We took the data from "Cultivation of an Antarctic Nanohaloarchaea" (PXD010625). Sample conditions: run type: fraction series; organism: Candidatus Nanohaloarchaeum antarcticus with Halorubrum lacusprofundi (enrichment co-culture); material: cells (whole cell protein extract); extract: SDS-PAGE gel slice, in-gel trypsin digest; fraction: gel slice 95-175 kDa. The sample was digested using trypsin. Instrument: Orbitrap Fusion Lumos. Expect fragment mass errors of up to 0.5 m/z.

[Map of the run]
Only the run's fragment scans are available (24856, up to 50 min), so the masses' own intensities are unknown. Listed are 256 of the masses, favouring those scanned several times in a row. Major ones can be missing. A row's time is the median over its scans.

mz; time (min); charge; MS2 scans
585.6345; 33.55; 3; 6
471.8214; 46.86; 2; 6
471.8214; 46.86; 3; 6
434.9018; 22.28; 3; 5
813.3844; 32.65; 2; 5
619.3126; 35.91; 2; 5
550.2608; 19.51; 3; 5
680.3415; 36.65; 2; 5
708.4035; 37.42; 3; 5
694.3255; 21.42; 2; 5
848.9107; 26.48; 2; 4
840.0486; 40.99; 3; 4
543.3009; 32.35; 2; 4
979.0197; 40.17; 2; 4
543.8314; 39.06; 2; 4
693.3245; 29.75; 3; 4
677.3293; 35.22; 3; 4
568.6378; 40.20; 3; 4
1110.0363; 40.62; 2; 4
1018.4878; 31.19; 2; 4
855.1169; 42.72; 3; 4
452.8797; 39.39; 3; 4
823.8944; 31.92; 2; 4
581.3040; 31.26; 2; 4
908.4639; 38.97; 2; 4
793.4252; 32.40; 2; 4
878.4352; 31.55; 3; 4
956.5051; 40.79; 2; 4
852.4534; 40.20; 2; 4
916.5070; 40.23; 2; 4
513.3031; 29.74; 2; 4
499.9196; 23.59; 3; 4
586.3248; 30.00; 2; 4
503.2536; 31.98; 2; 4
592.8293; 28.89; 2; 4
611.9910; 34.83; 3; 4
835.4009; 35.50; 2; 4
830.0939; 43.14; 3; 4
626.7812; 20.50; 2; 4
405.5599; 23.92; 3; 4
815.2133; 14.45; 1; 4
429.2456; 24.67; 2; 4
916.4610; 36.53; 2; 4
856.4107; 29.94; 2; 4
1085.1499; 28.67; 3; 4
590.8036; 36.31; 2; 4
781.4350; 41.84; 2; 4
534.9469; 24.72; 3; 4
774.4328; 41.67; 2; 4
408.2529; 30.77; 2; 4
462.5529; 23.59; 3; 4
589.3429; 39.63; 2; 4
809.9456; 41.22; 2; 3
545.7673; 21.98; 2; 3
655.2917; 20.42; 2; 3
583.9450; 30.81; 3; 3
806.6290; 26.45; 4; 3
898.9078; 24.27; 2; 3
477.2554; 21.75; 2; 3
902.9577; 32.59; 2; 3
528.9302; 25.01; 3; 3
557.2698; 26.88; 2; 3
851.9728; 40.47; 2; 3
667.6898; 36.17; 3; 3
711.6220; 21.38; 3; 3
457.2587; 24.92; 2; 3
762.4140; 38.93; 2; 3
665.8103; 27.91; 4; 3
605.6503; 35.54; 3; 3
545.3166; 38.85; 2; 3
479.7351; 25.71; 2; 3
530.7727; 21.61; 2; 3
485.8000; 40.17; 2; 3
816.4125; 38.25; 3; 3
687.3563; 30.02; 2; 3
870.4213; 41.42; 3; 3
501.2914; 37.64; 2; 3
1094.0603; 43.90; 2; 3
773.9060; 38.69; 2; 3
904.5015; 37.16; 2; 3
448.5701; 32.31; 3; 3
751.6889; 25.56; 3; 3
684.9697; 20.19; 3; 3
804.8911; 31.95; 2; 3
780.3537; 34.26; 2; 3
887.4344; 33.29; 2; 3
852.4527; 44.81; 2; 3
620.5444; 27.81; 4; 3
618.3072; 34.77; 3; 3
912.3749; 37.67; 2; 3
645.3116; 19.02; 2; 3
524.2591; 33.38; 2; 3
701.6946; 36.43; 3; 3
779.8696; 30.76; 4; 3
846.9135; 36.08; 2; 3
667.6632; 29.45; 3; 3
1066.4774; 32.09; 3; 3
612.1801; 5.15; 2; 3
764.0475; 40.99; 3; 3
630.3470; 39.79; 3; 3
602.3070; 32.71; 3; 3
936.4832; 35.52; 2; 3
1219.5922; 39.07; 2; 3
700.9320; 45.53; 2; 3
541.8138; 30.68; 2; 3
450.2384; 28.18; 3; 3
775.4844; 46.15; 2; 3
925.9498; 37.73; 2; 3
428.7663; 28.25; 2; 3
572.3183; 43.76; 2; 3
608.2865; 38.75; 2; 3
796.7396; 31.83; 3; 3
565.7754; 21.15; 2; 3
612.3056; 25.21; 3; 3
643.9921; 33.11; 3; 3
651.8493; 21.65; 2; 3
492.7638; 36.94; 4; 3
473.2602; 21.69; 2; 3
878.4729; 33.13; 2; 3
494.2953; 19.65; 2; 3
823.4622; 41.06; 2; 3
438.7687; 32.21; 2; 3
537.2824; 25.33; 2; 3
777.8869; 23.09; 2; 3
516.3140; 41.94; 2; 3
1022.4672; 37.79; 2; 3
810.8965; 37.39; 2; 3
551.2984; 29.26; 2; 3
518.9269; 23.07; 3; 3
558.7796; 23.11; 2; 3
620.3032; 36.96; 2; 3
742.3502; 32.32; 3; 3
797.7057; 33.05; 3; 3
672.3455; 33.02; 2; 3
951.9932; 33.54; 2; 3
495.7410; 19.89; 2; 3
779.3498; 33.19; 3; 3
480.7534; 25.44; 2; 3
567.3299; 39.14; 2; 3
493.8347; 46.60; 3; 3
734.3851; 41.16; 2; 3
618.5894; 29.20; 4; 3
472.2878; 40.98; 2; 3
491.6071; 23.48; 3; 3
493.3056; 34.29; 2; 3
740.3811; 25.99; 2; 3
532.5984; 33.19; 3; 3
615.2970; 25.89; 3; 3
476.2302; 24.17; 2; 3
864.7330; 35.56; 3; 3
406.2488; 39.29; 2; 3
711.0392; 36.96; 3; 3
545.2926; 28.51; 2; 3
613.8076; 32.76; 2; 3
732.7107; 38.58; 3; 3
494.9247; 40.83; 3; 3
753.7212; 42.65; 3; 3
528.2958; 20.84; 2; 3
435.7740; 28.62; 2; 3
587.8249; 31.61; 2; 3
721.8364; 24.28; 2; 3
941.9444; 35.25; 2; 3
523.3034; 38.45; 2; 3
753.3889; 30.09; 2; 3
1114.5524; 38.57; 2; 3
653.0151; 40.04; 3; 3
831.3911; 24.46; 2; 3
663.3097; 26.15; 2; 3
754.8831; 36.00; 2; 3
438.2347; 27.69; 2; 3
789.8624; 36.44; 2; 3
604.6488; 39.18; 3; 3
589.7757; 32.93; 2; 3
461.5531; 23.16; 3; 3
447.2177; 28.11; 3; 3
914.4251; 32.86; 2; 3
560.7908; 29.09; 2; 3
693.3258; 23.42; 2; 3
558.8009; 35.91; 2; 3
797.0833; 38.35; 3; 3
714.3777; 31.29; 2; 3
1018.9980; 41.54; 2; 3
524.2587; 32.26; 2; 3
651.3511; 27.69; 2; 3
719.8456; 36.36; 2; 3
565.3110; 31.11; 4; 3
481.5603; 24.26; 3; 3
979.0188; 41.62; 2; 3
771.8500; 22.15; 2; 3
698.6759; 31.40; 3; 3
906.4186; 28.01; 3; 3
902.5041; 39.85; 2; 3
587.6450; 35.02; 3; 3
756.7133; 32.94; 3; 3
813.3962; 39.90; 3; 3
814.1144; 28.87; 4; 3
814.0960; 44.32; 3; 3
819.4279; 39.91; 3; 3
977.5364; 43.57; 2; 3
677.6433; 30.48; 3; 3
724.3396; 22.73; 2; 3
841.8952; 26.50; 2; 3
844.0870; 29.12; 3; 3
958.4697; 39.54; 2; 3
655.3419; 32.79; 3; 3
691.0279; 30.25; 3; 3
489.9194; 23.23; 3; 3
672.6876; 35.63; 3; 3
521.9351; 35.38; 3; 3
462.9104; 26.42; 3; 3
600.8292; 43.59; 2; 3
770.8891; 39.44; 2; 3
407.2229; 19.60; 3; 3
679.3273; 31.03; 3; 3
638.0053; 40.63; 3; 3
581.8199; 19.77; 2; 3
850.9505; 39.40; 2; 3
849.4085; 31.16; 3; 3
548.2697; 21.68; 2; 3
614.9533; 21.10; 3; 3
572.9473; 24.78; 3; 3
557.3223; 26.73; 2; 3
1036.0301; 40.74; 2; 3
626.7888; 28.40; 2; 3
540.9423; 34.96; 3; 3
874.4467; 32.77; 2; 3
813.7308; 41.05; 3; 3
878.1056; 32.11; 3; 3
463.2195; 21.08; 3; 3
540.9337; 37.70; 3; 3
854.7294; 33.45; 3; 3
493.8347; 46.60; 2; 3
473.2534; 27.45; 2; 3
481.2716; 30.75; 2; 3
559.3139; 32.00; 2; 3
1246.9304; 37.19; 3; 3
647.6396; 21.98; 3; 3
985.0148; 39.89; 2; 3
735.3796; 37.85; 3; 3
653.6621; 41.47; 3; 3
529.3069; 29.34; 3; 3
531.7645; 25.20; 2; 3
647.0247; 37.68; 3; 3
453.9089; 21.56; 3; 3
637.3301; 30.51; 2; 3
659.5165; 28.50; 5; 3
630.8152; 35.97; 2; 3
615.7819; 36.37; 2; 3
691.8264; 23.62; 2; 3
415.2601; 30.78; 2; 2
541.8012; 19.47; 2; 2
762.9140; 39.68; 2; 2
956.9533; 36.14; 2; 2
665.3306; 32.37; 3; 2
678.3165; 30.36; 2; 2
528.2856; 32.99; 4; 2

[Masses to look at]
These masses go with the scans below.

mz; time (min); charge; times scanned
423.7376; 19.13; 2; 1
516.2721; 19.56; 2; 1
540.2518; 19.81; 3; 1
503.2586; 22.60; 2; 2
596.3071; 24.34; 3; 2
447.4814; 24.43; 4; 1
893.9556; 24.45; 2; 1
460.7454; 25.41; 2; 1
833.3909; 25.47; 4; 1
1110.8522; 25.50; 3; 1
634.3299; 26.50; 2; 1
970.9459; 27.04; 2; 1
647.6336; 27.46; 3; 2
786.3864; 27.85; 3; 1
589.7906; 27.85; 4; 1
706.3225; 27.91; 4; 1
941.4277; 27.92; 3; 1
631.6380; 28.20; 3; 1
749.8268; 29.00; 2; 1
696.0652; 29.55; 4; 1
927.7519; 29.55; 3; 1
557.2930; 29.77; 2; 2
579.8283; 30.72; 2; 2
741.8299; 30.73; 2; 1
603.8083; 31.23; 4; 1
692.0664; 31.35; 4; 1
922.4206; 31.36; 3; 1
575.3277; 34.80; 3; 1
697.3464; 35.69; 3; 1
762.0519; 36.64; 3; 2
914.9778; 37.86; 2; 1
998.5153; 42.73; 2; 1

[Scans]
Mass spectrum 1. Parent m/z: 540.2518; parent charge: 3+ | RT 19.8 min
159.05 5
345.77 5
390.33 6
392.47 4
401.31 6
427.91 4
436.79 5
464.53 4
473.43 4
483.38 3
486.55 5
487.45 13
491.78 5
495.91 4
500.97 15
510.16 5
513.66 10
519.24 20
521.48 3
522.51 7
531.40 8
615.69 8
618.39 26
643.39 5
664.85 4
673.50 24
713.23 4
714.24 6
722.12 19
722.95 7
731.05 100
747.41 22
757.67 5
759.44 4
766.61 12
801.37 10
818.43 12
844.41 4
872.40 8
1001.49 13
Ranked matches:
1. SADDRQQAEVEQSR (0.99)
Ions assigned: 159.05 [b2], 390.33 [y3], 427.91 [b8-H2O²⁺], 436.79 [b8²⁺], 519.24 [y4], 615.69 [b11²⁺ or y10²⁺], 618.39 [y5], 673.50 [y11²⁺], 731.05 [y12²⁺], 747.41 [y6], 766.61 [y13²⁺], 801.37 [b7], 818.43 [y7], 872.40 [b8], 1001.49 [b9]

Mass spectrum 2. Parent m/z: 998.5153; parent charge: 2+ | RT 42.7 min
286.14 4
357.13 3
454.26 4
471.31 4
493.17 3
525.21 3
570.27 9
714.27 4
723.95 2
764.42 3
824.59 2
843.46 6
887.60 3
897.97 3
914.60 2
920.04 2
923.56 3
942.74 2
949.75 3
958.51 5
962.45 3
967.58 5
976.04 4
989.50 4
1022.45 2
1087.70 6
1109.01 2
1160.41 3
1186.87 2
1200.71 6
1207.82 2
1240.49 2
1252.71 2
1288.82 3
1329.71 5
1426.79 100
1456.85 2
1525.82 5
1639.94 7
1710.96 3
Ranked matches:
1. DAVANVPEIEDEIELAIR (0.99)
Ions assigned: 286.14 [b3], 357.13 [b4], 471.31 [b5], 570.27 [b6], 843.46 [y7], 958.51 [y8], 989.50 [precursor-H2O²⁺], 1087.70 [y9], 1200.71 [y10], 1329.71 [y11], 1426.79 [y12], 1525.82 [y13], 1639.94 [y14], 1710.96 [y15]

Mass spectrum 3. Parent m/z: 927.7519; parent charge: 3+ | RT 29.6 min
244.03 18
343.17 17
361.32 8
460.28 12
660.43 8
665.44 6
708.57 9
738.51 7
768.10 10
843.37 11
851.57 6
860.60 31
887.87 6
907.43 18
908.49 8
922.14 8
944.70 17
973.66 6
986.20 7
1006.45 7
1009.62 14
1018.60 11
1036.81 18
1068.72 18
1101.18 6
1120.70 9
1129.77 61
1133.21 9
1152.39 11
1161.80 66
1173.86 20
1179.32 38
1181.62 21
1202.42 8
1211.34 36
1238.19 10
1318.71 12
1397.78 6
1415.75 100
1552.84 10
Ranked matches:
1. SSSVVGETM[Oxidation]GDYHPHGDSAIYDTLAR (0.99)
Ions assigned: 343.17 [b4-H2O], 361.32 [b4], 460.28 [b5 or y4], 708.57 [y13²⁺], 738.51 [y6], 768.10 [y14-H2O²⁺], 851.57 [y7], 944.70 [y17²⁺], 1009.62 [y9], 1068.72 [y19²⁺], 1133.21 [y20²⁺], 1161.80 [y21²⁺ or b22²⁺], 1181.62 [y11], 1211.34 [y22²⁺], 1318.71 [y12], 1397.78 [y13-H2O], 1415.75 [y13], 1552.84 [y14]

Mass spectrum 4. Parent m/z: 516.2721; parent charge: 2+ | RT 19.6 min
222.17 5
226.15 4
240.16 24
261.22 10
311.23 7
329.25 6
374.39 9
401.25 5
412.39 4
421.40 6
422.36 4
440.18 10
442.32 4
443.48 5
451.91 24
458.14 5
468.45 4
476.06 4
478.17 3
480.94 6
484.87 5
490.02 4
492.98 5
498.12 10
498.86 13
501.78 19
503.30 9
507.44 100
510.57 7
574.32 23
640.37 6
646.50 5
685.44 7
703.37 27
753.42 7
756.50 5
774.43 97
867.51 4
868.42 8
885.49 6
Ranked matches:
1. EKAEAELNK (0.99)
Ions assigned: 240.16 [b2-H2O], 261.22 [y2], 311.23 [b3-H2O], 329.25 [b3], 374.39 [y3], 440.18 [b4-H2O], 451.91 [y8²⁺], 458.14 [b4], 503.30 [y4], 507.44 [precursor-H2O²⁺], 574.32 [y5], 640.37 [b6-H2O], 685.44 [y6-H2O], 703.37 [y6], 753.42 [b7-H2O], 756.50 [y7-H2O], 774.43 [y7], 867.51 [b8-H2O], 868.42 [b8-NH3]

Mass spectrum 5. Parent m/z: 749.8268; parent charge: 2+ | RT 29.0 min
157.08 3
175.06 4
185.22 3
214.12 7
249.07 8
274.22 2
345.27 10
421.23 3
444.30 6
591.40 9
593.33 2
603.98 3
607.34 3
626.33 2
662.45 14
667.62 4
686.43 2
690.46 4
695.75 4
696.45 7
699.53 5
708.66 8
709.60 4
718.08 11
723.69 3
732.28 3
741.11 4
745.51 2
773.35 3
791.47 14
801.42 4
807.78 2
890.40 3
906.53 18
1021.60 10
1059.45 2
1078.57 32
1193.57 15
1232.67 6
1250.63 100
Ranked matches:
1. TM[Oxidation]GDGDDEAFVAVR (0.99)
Ions assigned: 157.08 [y1-H2O], 175.06 [y1], 249.07 [b2], 274.22 [y2], 345.27 [y3], 421.23 [b4], 444.30 [y4], 591.40 [y5], 593.33 [b6], 662.45 [y6], 699.53 [y13²⁺], 791.47 [y7], 890.40 [b9-H2O], 906.53 [y8], 1021.60 [y9], 1078.57 [y10], 1193.57 [y11], 1232.67 [y12-H2O], 1250.63 [y12]

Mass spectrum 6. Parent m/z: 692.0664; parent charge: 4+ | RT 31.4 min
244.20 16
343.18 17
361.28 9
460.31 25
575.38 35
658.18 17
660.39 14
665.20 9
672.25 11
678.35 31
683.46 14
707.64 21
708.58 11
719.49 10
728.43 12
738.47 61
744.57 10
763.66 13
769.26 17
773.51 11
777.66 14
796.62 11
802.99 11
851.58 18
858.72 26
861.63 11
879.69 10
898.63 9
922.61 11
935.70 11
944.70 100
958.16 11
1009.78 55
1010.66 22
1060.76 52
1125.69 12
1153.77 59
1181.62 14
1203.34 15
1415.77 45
Against scan 3, the neutral mass is about 16.00 Da lighter. Shared peaks include that scan's b4, y6, y7, y11, y13 and y17²⁺. Shifted by that mass, divided by the ion's charge: that scan's y19²⁺ to 1060.76, y22²⁺ to 1203.34.
Ranked matches:
1. SSSVVGETMGDYHPHGDSAIYDTLAR (0.99)
Ions assigned: 244.20 [b3-H2O], 343.18 [b4-H2O], 361.28 [b4], 460.31 [y4 or b5], 575.38 [y5], 707.64 [y19³⁺], 738.47 [y6], 851.58 [y7], 922.61 [y8], 944.70 [y17²⁺], 958.16 [b19²⁺], 1009.78 [y9 or y18²⁺], 1060.76 [y19²⁺], 1153.77 [y21²⁺ or b22²⁺], 1181.62 [y11], 1203.34 [y22²⁺], 1415.77 [y13]

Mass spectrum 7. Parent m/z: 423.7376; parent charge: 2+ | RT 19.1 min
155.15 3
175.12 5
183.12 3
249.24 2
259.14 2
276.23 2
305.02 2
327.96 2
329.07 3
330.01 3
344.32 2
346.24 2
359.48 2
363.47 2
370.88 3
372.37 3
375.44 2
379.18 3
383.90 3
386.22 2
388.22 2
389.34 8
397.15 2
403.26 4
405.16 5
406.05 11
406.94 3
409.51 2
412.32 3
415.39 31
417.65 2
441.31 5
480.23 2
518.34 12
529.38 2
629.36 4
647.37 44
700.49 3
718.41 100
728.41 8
Ranked matches:
1. KAEELTR (0.99)
Ions assigned: 175.12 [y1], 183.12 [b2-NH3], 276.23 [y2], 329.07 [b3], 389.34 [y3], 441.31 [b4-NH3], 518.34 [y4], 629.36 [y5-H2O], 647.37 [y5], 718.41 [y6]

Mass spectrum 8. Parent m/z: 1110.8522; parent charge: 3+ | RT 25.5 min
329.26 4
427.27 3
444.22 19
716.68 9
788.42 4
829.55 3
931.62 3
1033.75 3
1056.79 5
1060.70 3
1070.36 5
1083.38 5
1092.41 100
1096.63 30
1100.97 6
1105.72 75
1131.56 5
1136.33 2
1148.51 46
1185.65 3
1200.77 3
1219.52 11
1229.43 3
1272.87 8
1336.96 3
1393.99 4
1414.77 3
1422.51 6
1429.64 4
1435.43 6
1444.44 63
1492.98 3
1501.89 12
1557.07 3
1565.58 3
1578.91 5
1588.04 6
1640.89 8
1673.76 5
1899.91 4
Ranked matches:
1. RGDDGSAESSADAPSAAGAPESAGRETTLATPATR (0.90)
Ions assigned: 444.22 [b4 or y4], 716.68 [y14²⁺], 788.42 [b8], 829.55 [y16²⁺], 931.62 [y9], 1056.79 [y22²⁺], 1060.70 [y10], 1092.41 [y23²⁺], 1131.56 [b12-NH3], 1136.33 [b25²⁺], 1148.51 [b12], 1200.77 [b26²⁺], 1219.52 [b13], 1336.96 [y28²⁺], 1393.99 [b30²⁺], 1414.77 [y14-NH3], 1444.44 [y31²⁺ or b31²⁺], 1501.89 [y32²⁺], 1588.04 [y34²⁺], 1640.89 [y16-NH3], 1673.76 [b19], 1899.91 [b21]

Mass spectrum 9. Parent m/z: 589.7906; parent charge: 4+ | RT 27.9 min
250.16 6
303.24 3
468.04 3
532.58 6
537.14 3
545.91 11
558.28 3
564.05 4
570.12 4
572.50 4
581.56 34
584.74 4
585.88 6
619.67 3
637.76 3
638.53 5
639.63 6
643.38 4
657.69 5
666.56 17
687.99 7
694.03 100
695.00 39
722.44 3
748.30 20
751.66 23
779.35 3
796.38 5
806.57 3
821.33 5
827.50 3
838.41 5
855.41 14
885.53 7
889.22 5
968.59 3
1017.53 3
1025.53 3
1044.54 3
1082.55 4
Ranked matches:
1. NYYREEIGGLAQRYPNEQR (0.99)
Ions assigned: 250.16 [a2], 303.24 [y2], 545.91 [y8²⁺], 581.56 [y9²⁺], 643.38 [y5], 666.56 [y11²⁺], 694.03 [y17³⁺], 748.30 [y18³⁺], 751.66 [y13²⁺], 806.57 [y6], 838.41 [b6-NH3], 855.41 [b6], 968.59 [b7], 1025.53 [b8], 1082.55 [b9]

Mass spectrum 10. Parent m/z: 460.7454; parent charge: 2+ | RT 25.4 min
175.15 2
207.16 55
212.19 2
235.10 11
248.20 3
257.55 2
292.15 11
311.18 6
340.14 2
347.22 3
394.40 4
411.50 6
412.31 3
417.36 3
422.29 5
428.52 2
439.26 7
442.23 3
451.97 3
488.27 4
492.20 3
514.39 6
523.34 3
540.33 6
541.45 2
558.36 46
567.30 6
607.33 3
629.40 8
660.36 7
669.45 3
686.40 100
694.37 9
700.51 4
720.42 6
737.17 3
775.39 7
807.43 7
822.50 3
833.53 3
Ranked matches:
1. SFGAPNVTK (0.99)
Ions assigned: 207.16 [a2], 235.10 [b2], 248.20 [y2], 292.15 [b3], 347.22 [y3], 417.36 [y8²⁺], 442.23 [b5-H2O], 540.33 [y5-H2O], 541.45 [y5-H2O isotope], 558.36 [y5], 629.40 [y6], 669.45 [y7-NH3], 686.40 [y7], 833.53 [y8]

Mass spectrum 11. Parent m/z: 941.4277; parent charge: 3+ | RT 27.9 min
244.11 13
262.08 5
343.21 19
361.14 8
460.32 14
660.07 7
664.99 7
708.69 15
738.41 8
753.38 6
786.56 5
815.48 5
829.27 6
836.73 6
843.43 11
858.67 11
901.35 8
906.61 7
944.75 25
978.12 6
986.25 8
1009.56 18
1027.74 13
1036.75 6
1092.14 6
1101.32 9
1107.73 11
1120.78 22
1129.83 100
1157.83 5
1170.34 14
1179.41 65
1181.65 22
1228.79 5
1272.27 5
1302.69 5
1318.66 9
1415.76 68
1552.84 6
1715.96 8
Ranked matches:
1. SSSVVGE[Carbamidomethyl]TMGDYHPHGDSAIYDTLAR (0.20)
2. SSSVVGETM[Carbamidomethyl]GDYHPHGDSAIYDTLAR (0.10)
3. SSSVVGETMGD[Carbamidomethyl]YHPHGDSAIYDTLAR (0.05)
The fragments leave the site open.
Ions assigned (first sequence): 244.11 [b3-H2O], 262.08 [b3], 343.21 [b4-H2O], 361.14 [b4], 460.32 [y4 or b5], 660.07 [y12²⁺], 708.69 [y13²⁺], 738.41 [y6], 786.56 [b8-H2O], 858.67 [y15²⁺], 944.75 [y17²⁺], 986.25 [b19²⁺], 1009.56 [y9], 1181.65 [y11], 1272.27 [y23-H2O²⁺], 1318.66 [y12], 1415.76 [y13], 1552.84 [y14], 1715.96 [y15]

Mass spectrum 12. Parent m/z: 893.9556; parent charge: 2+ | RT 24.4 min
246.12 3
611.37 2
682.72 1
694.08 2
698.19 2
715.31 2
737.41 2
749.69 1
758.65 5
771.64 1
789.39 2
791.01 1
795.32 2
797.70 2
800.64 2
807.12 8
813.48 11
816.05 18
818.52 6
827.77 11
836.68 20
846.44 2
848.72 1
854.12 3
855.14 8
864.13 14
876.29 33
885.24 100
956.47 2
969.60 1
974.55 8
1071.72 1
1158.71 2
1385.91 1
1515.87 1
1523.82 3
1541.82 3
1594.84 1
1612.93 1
Ranked matches:
1. DRLPESDRTISAAEAR (0.99)
Ions assigned: 246.12 [y2], 611.37 [b5], 758.65 [y14²⁺], 795.32 [b7-H2O], 800.64 [y8-H2O], 807.12 [b15²⁺], 813.48 [b7], 818.52 [y8], 827.77 [y15-H2O²⁺], 836.68 [y15²⁺], 885.24 [precursor-H2O²⁺], 969.60 [b8], 974.55 [y9], 1158.71 [y11-H2O], 1523.82 [b14-H2O], 1541.82 [b14], 1594.84 [b15-H2O], 1612.93 [b15]

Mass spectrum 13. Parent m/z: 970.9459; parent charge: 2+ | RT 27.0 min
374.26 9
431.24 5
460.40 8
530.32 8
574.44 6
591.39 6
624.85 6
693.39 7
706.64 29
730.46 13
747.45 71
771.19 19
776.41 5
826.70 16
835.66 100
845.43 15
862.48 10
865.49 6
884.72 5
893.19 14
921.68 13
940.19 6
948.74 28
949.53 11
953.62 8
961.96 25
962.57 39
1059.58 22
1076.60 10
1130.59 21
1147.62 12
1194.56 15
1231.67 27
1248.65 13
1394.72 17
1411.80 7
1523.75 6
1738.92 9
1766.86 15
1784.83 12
Ranked matches:
1. VN[Deamidated]GEEYTATLDASERER (0.80)
Ions assigned: 460.40 [y3], 530.32 [b5], 574.44 [y10²⁺], 624.85 [y11²⁺], 693.39 [b6], 706.64 [y12²⁺], 730.46 [y6-NH3], 747.45 [y6], 771.19 [y13²⁺], 776.41 [b7-H2O], 835.66 [y14²⁺], 845.43 [y7-NH3], 862.48 [y7], 865.49 [b8], 921.68 [y16²⁺], 961.96 [precursor-H2O²⁺], 1059.58 [y9-NH3], 1076.60 [y9], 1130.59 [y10-NH3], 1147.62 [y10], 1194.56 [b11], 1231.67 [y11-NH3], 1248.65 [y11], 1394.72 [y12-NH3], 1411.80 [y12], 1523.75 [y13-NH3], 1738.92 [a16], 1766.86 [b16]

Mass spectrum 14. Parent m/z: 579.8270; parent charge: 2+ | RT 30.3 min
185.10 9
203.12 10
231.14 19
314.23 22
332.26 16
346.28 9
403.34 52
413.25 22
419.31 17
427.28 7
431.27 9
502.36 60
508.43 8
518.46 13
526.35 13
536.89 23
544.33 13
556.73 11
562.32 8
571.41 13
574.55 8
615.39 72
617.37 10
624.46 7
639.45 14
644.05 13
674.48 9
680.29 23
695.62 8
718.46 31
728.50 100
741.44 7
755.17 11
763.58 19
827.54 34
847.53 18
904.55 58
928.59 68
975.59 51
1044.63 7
Ranked matches:
1. TETVLLVGGGGR (0.99)
Ions assigned: 203.12 [a2], 231.14 [b2], 314.23 [b3-H2O], 332.26 [b3], 346.28 [y4], 403.34 [y5], 413.25 [b4-H2O], 431.27 [b4], 502.36 [y6], 526.35 [b5-H2O], 544.33 [b5], 615.39 [y7], 639.45 [b6-H2O], 728.50 [y8], 827.54 [y9], 928.59 [y10]

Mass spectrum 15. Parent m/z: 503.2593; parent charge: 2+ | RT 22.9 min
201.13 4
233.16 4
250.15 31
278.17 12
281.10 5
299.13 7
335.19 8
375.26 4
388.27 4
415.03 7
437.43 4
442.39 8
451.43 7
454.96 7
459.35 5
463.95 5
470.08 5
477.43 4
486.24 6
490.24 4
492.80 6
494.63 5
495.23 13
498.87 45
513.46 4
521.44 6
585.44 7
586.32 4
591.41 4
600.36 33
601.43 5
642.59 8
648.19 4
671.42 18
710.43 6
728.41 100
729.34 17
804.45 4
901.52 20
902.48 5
Ranked matches:
1. NYGATGPVAR (0.99)
Ions assigned: 250.15 [a2], 278.17 [b2], 335.19 [b3], 388.27 [b4-H2O], 442.39 [y4], 490.24 [b5-NH3], 495.23 [precursor-NH3²⁺], 600.36 [y6], 601.43 [y6 isotope], 671.42 [y7], 710.43 [y8-H2O], 728.41 [y8], 729.34 [y8 isotope]

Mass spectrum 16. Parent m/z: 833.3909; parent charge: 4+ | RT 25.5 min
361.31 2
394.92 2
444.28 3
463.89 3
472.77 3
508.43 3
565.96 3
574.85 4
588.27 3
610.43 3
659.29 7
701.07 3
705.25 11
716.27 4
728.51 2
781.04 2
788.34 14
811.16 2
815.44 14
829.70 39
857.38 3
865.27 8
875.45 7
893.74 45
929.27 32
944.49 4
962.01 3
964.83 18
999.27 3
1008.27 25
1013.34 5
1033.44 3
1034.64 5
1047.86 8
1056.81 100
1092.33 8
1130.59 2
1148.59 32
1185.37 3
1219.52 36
Same neutral mass as scan 8, at another charge and at about the same time. The peaks in common include that scan's b8, b12, b13, y22²⁺ and y23²⁺.
Ranked matches:
1. RGDDGSAESSADAPSAAGAPESAGRETTLATPATR (0.99)
Ions assigned: 394.92 [b8²⁺], 574.85 [b12²⁺], 588.27 [b6], 610.43 [b13²⁺], 659.29 [b7], 781.04 [y15²⁺], 788.34 [b8], 857.38 [b9-H2O], 865.27 [y17²⁺], 875.45 [b9], 893.74 [y18²⁺], 929.27 [y19²⁺], 964.83 [y20²⁺], 1008.27 [y21²⁺], 1033.44 [b11], 1056.81 [y22²⁺], 1092.33 [y23²⁺], 1148.59 [b12], 1185.37 [y25²⁺], 1219.52 [b13]

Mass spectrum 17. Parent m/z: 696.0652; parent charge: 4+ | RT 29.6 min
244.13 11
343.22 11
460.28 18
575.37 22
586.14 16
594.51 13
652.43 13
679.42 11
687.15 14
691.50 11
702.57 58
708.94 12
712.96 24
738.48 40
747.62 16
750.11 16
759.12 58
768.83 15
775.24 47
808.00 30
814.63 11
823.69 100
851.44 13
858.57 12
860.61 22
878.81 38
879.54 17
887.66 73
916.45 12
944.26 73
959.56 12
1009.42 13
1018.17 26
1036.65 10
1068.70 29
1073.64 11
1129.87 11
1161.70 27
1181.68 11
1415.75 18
The same neutral mass as scan 3, in a different charge state and at about the same time. The peaks in common include scan 3's y6, y7, y11, y13, y17²⁺ and y19²⁺.
Ranked matches:
1. SSSVVGETM[Oxidation]GDYHPHGDSAIYDTLAR (0.99)
Ions assigned: 244.13 [b3-H2O], 343.22 [b4-H2O], 460.28 [y4 or b5], 575.37 [y5], 679.42 [y18³⁺], 712.96 [y19³⁺], 738.48 [y6], 747.62 [b8], 808.00 [y22³⁺], 851.44 [y7], 858.57 [y15²⁺], 944.26 [y17²⁺], 1018.17 [y18²⁺], 1068.70 [y19²⁺], 1161.70 [b22²⁺ or y21²⁺], 1181.68 [y11], 1415.75 [y13]

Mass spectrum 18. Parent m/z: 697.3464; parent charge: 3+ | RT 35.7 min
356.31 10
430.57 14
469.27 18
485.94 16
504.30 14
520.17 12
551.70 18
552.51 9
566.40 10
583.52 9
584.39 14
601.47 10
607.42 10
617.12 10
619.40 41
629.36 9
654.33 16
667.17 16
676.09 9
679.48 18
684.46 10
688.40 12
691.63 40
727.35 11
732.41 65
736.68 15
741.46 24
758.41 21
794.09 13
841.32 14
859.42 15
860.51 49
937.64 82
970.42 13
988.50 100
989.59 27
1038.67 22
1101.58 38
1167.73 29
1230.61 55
Ranked matches:
1. ERDDLETEIEKLDSLER (0.99)
Ions assigned: 504.30 [y4], 551.70 [b9²⁺ or y9²⁺], 619.40 [y5], 629.36 [b5], 667.17 [y11²⁺], 691.63 [precursor-H2O³⁺], 732.41 [y6], 736.68 [b12²⁺], 741.46 [b6-NH3], 758.41 [b6], 794.09 [b13²⁺], 859.42 [b7], 860.51 [y7], 970.42 [b8-H2O], 988.50 [b8], 1101.58 [b9], 1230.61 [b10]

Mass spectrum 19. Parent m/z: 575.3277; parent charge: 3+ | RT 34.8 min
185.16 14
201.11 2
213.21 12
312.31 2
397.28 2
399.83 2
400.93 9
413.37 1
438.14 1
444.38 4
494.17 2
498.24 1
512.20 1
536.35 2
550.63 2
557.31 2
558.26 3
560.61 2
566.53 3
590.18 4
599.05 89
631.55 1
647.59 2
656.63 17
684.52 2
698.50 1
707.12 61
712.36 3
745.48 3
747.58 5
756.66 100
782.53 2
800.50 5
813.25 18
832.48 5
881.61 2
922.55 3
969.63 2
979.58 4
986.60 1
Ranked matches:
1. VLVTDPIADAGLDRLR (0.99)
Ions assigned: 185.16 [a2], 213.21 [b2], 399.83 [y11³⁺], 400.93 [y7²⁺], 444.38 [y3], 494.17 [y9²⁺], 550.63 [y10²⁺], 599.05 [y11²⁺], 656.63 [y12²⁺], 707.12 [y13²⁺], 712.36 [y6-NH3], 747.58 [y14-H2O²⁺], 756.66 [y14²⁺], 800.50 [y7], 813.25 [y15²⁺], 969.63 [y9-NH3], 986.60 [y9]

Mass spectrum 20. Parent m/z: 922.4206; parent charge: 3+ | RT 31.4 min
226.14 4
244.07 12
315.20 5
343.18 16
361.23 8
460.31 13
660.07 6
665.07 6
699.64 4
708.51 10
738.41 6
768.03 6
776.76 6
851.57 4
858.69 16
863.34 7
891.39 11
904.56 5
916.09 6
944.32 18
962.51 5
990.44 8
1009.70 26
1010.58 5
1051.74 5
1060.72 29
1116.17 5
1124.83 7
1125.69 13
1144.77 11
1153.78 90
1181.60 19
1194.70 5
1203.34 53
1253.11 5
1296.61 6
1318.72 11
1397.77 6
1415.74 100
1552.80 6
Same neutral mass as scan 6, at another charge and at about the same time. Recurring here: that scan's b4, y6, y7, y11, y13, y17²⁺, y19²⁺ and y22²⁺.
Ranked matches:
1. SSSVVGETMGDYHPHGDSAIYDTLAR (0.99)
Ions assigned: 244.07 [b3-H2O], 343.18 [b4-H2O], 361.23 [b4], 460.31 [y4 or b5], 660.07 [y12²⁺], 708.51 [y13²⁺], 738.41 [y6], 768.03 [y14-H2O²⁺], 851.57 [y7], 858.69 [y15²⁺], 904.56 [y8-H2O], 916.09 [y16²⁺], 944.32 [y17²⁺], 1009.70 [y9], 1010.58 [y9 isotope], 1051.74 [y19-H2O²⁺], 1060.72 [y19²⁺], 1116.17 [y20-H2O²⁺], 1144.77 [b22-H2O²⁺ or y21-H2O²⁺], 1153.78 [y21²⁺ or b22²⁺], 1181.60 [y11], 1203.34 [y22²⁺], 1318.72 [y12], 1397.77 [y13-H2O], 1415.74 [y13], 1552.80 [y14]

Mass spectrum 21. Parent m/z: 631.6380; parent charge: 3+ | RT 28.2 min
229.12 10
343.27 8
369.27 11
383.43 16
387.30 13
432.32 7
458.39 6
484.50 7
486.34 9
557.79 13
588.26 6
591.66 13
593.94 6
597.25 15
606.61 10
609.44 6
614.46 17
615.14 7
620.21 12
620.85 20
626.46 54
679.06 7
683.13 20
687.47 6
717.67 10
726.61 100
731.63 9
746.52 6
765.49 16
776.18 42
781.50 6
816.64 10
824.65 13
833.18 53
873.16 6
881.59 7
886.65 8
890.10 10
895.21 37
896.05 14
Ranked matches:
1. NNNVSLHFSDGTEFRR (0.99)
Ions assigned: 229.12 [b2], 343.27 [b3], 383.43 [y6²⁺], 557.79 [y9²⁺], 626.46 [y10²⁺], 683.13 [y11²⁺], 726.61 [y12²⁺], 765.49 [y6], 776.18 [y13²⁺], 833.18 [y14²⁺], 890.10 [y15²⁺]

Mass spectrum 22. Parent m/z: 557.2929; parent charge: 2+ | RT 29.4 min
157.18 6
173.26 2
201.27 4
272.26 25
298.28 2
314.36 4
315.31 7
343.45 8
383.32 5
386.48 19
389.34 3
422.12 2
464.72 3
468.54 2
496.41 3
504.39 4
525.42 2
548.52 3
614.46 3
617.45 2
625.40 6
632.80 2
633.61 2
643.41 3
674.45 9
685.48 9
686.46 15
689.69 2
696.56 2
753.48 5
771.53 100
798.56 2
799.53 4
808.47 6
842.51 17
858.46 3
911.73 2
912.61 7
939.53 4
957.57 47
Ranked matches:
1. GVDAPGIDLEK (0.99)
Ions assigned: 157.18 [b2], 272.26 [b3], 315.31 [a4], 343.45 [b4], 386.48 [y7²⁺], 389.34 [y3], 504.39 [y4], 548.52 [precursor-H2O²⁺], 617.45 [y5], 674.45 [y6], 753.48 [y7-H2O], 771.53 [y7], 842.51 [y8], 957.57 [y9]

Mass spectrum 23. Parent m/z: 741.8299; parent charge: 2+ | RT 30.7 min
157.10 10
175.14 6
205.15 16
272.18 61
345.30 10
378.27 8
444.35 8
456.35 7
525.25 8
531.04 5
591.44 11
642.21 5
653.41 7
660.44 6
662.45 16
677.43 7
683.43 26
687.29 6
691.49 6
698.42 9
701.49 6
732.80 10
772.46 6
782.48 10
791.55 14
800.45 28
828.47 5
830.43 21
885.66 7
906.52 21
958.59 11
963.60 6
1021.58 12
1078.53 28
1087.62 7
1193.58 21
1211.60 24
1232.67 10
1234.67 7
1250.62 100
Compared with scan 5, the neutral mass is about 15.99 Da lighter. Recurring here: that scan's y5, y6, y7, y8, y9, y10, y11 and y12. Moved by the same mass, divided by the ion's charge: that scan's y13²⁺ to 691.49.
Ranked matches:
1. TMGDGDDEAFVAVR (0.99)
Ions assigned: 157.10 [y1-H2O], 175.14 [y1], 205.15 [a2], 272.18 [b3-H2O], 345.30 [y3], 444.35 [y4], 531.04 [y10-H2O²⁺], 591.44 [y5], 662.45 [y6], 691.49 [y13²⁺], 732.80 [precursor-H2O²⁺], 791.55 [y7], 906.52 [y8], 1021.58 [y9], 1078.53 [y10], 1193.58 [y11], 1232.67 [y12-H2O], 1250.62 [y12]

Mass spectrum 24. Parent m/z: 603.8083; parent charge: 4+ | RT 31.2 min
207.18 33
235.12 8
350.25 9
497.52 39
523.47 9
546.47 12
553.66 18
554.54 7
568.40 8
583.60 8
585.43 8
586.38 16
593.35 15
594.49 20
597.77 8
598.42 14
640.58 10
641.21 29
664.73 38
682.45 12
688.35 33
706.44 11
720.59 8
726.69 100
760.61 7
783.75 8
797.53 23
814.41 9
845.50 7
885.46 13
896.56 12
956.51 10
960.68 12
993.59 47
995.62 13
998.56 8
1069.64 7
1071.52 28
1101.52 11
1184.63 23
Ranked matches:
1. SFDAAGWRPTTDLPVDEKLHR selected as M+1 (0.99)
Ions assigned: 207.18 [a2], 235.12 [b2], 350.25 [b3], 497.52 [y8²⁺], 664.73 [y17³⁺], 682.45 [y5], 688.35 [y18³⁺], 726.69 [y19³⁺], 797.53 [y6], 896.56 [y7], 960.68 [y16²⁺], 993.59 [y8], 1071.52 [b10-H2O]

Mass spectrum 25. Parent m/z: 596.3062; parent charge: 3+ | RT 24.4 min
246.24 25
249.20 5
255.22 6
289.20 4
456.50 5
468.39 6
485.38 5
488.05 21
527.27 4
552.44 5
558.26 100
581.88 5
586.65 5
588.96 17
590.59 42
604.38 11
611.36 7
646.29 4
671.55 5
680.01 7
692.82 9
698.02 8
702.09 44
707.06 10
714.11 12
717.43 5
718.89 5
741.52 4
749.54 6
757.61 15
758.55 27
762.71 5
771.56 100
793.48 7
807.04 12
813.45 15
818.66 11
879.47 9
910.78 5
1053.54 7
The same neutral mass as scan 12, in a different charge state and at about the same time. Recurring here: scan 12's b5, b7, b15²⁺, y2, y8 and y14²⁺.
Ranked matches:
1. DRLPESDRTISAAEAR (0.99)
Ions assigned: 246.24 [y2], 255.22 [b2-NH3], 485.38 [b8²⁺], 488.05 [y9²⁺], 558.26 [y15³⁺], 588.96 [y11²⁺], 590.59 [precursor-H2O³⁺], 604.38 [y6], 611.36 [b5], 671.55 [b12²⁺], 692.82 [y13-H2O²⁺], 698.02 [b13-H2O²⁺], 702.09 [y13²⁺], 707.06 [b13²⁺], 717.43 [y7], 749.54 [y14-H2O²⁺], 758.55 [y14²⁺], 771.56 [b14²⁺], 807.04 [b15²⁺], 813.45 [b7], 818.66 [y8], 1053.54 [b9-NH3]

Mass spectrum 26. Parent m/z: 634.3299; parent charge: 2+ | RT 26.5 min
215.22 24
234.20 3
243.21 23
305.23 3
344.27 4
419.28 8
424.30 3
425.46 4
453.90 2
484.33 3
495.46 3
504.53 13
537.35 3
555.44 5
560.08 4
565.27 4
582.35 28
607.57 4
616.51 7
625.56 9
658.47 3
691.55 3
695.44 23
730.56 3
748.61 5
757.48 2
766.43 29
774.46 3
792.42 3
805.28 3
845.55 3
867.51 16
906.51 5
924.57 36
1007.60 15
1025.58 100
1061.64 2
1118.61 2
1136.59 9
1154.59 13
Ranked matches:
1. LETGTAIYNASK (0.99)
Ions assigned: 215.22 [a2], 234.20 [y2], 243.21 [b2], 305.23 [y3], 344.27 [b3], 419.28 [y4], 484.33 [b5-H2O], 504.53 [y10-H2O²⁺], 555.44 [b6-H2O], 565.27 [y5-NH3], 582.35 [y5], 625.56 [precursor-H2O²⁺], 658.47 [a7], 695.44 [y6], 766.43 [y7], 867.51 [y8], 906.51 [y9-H2O], 924.57 [y9], 1007.60 [y10-H2O], 1025.58 [y10], 1136.59 [y11-H2O], 1154.59 [y11]

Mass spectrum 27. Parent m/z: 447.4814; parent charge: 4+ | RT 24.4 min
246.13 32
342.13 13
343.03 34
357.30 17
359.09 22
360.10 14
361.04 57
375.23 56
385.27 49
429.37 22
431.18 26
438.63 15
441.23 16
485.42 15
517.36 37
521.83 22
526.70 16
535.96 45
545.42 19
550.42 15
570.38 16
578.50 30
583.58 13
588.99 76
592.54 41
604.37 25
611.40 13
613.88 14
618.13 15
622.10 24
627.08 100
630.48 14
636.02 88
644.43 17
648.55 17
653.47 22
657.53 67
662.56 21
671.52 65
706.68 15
The same neutral mass as scan 25, at another charge and at about the same time. The peaks in common include that scan's b5, b8²⁺, b12²⁺, y2, y6 and y11²⁺.
Ranked matches:
1. DRLPESDRTISAAEAR (0.99)
Ions assigned: 246.13 [y2], 357.30 [a3], 375.23 [y3], 385.27 [b3], 485.42 [b8²⁺], 517.36 [y5], 535.96 [b9²⁺], 545.42 [y10²⁺], 588.99 [y11²⁺], 592.54 [b10²⁺], 604.37 [y6], 611.40 [b5], 636.02 [b11²⁺], 653.47 [y12²⁺], 662.56 [b12-H2O²⁺], 671.52 [b12²⁺]

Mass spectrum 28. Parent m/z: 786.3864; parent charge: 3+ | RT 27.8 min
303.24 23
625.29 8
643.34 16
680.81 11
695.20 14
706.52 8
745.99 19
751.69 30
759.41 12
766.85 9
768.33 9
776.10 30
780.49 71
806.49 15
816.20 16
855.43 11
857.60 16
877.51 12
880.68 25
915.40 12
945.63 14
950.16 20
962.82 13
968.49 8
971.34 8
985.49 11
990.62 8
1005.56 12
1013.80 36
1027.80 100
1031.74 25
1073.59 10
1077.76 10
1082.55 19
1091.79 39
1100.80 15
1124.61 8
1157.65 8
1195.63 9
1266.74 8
Ranked matches:
1. NYYREEIGGLAQRYPNEQR selected as M+1 (0.99)
Ions assigned: 303.24 [y2], 643.34 [y5], 695.20 [y12²⁺], 751.69 [y13²⁺], 776.10 [b13²⁺], 780.49 [precursor-H2O³⁺], 806.49 [y6], 816.20 [y14²⁺], 855.43 [b6], 857.60 [b14²⁺], 880.68 [y15²⁺], 968.49 [b7], 1027.80 [b17²⁺], 1073.59 [y8-NH3], 1082.55 [b9], 1091.79 [b18²⁺], 1195.63 [b10], 1266.74 [b11]

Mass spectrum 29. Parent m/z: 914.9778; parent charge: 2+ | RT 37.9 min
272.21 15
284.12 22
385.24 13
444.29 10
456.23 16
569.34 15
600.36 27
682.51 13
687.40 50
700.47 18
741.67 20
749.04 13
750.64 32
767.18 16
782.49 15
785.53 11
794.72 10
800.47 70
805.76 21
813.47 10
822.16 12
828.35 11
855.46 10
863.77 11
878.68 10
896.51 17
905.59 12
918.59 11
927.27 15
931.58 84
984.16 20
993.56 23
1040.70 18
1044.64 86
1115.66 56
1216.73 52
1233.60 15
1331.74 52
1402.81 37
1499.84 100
Ranked matches:
1. ESLPADTALMLSGVATPR (0.99)
Ions assigned: 272.21 [y2], 444.29 [y4], 600.36 [y6], 687.40 [y7], 741.67 [y15-H2O²⁺], 750.64 [y15²⁺], 782.49 [y8-H2O], 785.53 [b8], 800.47 [y8], 931.58 [y9], 1044.64 [y10], 1115.66 [y11], 1216.73 [y12], 1331.74 [y13], 1402.81 [y14], 1499.84 [y15]

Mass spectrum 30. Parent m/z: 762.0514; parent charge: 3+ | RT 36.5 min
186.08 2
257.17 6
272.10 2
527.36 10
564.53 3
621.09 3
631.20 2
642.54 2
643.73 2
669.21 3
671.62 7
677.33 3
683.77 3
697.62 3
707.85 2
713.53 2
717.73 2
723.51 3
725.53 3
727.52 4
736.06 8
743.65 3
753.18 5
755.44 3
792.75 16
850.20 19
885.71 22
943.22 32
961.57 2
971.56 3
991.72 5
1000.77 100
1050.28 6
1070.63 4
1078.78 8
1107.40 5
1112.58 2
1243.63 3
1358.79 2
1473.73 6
Ranked matches:
1. AGGVDDADLETLRSELDVGVPR (0.99)
Ions assigned: 186.08 [b3], 257.17 [a4], 272.10 [y2], 527.36 [y5], 564.53 [y10²⁺], 621.09 [y11²⁺], 642.54 [y6], 671.62 [y12²⁺], 736.06 [y13²⁺], 755.44 [y7], 792.75 [y14²⁺], 850.20 [y15²⁺], 885.71 [y16²⁺], 943.22 [y17²⁺], 971.56 [y9], 991.72 [y18-H2O²⁺], 1000.77 [y18²⁺], 1050.28 [y19²⁺], 1078.78 [y20²⁺], 1107.40 [y21²⁺]

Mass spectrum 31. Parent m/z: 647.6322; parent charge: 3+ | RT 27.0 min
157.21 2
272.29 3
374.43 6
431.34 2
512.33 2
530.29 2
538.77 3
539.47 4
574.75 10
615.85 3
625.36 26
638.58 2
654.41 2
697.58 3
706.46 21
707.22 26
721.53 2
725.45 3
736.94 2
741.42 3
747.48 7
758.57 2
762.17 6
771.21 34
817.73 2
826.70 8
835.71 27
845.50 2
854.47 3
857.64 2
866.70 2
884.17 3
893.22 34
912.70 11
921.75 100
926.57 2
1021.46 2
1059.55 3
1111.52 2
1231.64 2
Ranked matches:
1. VN[Deamidated]GEEYTATLDASERER (0.90)
Ions assigned: 272.29 [b3], 374.43 [y6²⁺], 530.29 [b5], 538.77 [y9²⁺], 574.75 [y10²⁺], 615.85 [y11-H2O²⁺], 706.46 [y12²⁺], 741.42 [b14²⁺], 747.48 [y6], 771.21 [y13²⁺], 826.70 [y14-H2O²⁺ or y14-NH3²⁺], 835.71 [y14²⁺], 845.50 [y7-NH3], 884.17 [b16²⁺], 912.70 [y16-H2O²⁺], 921.75 [y16²⁺], 1059.55 [y9-NH3]

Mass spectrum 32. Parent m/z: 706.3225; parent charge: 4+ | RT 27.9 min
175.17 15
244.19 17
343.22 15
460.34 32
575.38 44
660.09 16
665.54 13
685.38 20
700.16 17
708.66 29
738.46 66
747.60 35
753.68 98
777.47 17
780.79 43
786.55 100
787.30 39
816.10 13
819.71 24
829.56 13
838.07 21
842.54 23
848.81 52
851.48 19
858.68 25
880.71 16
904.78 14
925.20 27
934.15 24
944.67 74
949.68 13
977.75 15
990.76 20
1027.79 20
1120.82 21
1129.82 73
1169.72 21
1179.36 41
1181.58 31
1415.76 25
Ranked matches:
1. SSSVVGE[Carbamidomethyl]TMGDYHPHGDSAIYDTLAR (0.20)
2. SSSVVGETM[Carbamidomethyl]GDYHPHGDSAIYDTLAR (0.10)
The fragments leave the site open.
Ions assigned (first sequence): 175.17 [y1 or b2], 244.19 [b3-H2O], 343.22 [b4-H2O], 460.34 [y4 or b5], 575.38 [y5], 660.09 [y12²⁺], 685.38 [b7-H2O], 708.66 [y13²⁺], 738.46 [y6], 851.48 [y7], 858.68 [y15²⁺], 944.67 [y17²⁺], 977.75 [b19-H2O²⁺], 1181.58 [y11], 1415.76 [y13]

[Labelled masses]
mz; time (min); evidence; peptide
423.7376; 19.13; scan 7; KAEELTR
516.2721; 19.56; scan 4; EKAEAELNK
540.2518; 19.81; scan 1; SADDRQQAEVEQSR
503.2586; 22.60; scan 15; NYGATGPVAR
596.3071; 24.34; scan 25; DRLPESDRTISAAEAR
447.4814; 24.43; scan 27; DRLPESDRTISAAEAR
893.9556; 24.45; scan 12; DRLPESDRTISAAEAR
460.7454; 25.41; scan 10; SFGAPNVTK
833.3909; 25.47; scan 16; RGDDGSAESSADAPSAAGAPESAGRETTLATPATR
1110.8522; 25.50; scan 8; RGDDGSAESSADAPSAAGAPESAGRETTLATPATR
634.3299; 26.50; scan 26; LETGTAIYNASK
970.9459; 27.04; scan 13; VN[Deamidated]GEEYTATLDASERER (uncertain)
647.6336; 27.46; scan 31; VN[Deamidated]GEEYTATLDASERER
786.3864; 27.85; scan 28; NYYREEIGGLAQRYPNEQR selected as M+1
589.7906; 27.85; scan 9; NYYREEIGGLAQRYPNEQR
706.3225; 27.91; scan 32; SSSVVGE[Carbamidomethyl]TMGDYHPHGDSAIYDTLAR (only a guess)
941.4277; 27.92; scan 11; SSSVVGE[Carbamidomethyl]TMGDYHPHGDSAIYDTLAR (only a guess)
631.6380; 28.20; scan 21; NNNVSLHFSDGTEFRR
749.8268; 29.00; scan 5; TM[Oxidation]GDGDDEAFVAVR
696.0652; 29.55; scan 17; SSSVVGETM[Oxidation]GDYHPHGDSAIYDTLAR
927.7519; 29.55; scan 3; SSSVVGETM[Oxidation]GDYHPHGDSAIYDTLAR
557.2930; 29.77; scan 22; GVDAPGIDLEK
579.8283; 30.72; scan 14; TETVLLVGGGGR
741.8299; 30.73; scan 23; TMGDGDDEAFVAVR
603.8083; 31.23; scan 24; SFDAAGWRPTTDLPVDEKLHR selected as M+1
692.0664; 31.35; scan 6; SSSVVGETMGDYHPHGDSAIYDTLAR
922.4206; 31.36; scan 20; SSSVVGETMGDYHPHGDSAIYDTLAR
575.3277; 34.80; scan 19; VLVTDPIADAGLDRLR
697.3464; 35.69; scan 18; ERDDLETEIEKLDSLER
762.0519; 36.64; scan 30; AGGVDDADLETLRSELDVGVPR
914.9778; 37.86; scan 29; ESLPADTALMLSGVATPR
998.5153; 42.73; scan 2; DAVANVPEIEDEIELAIR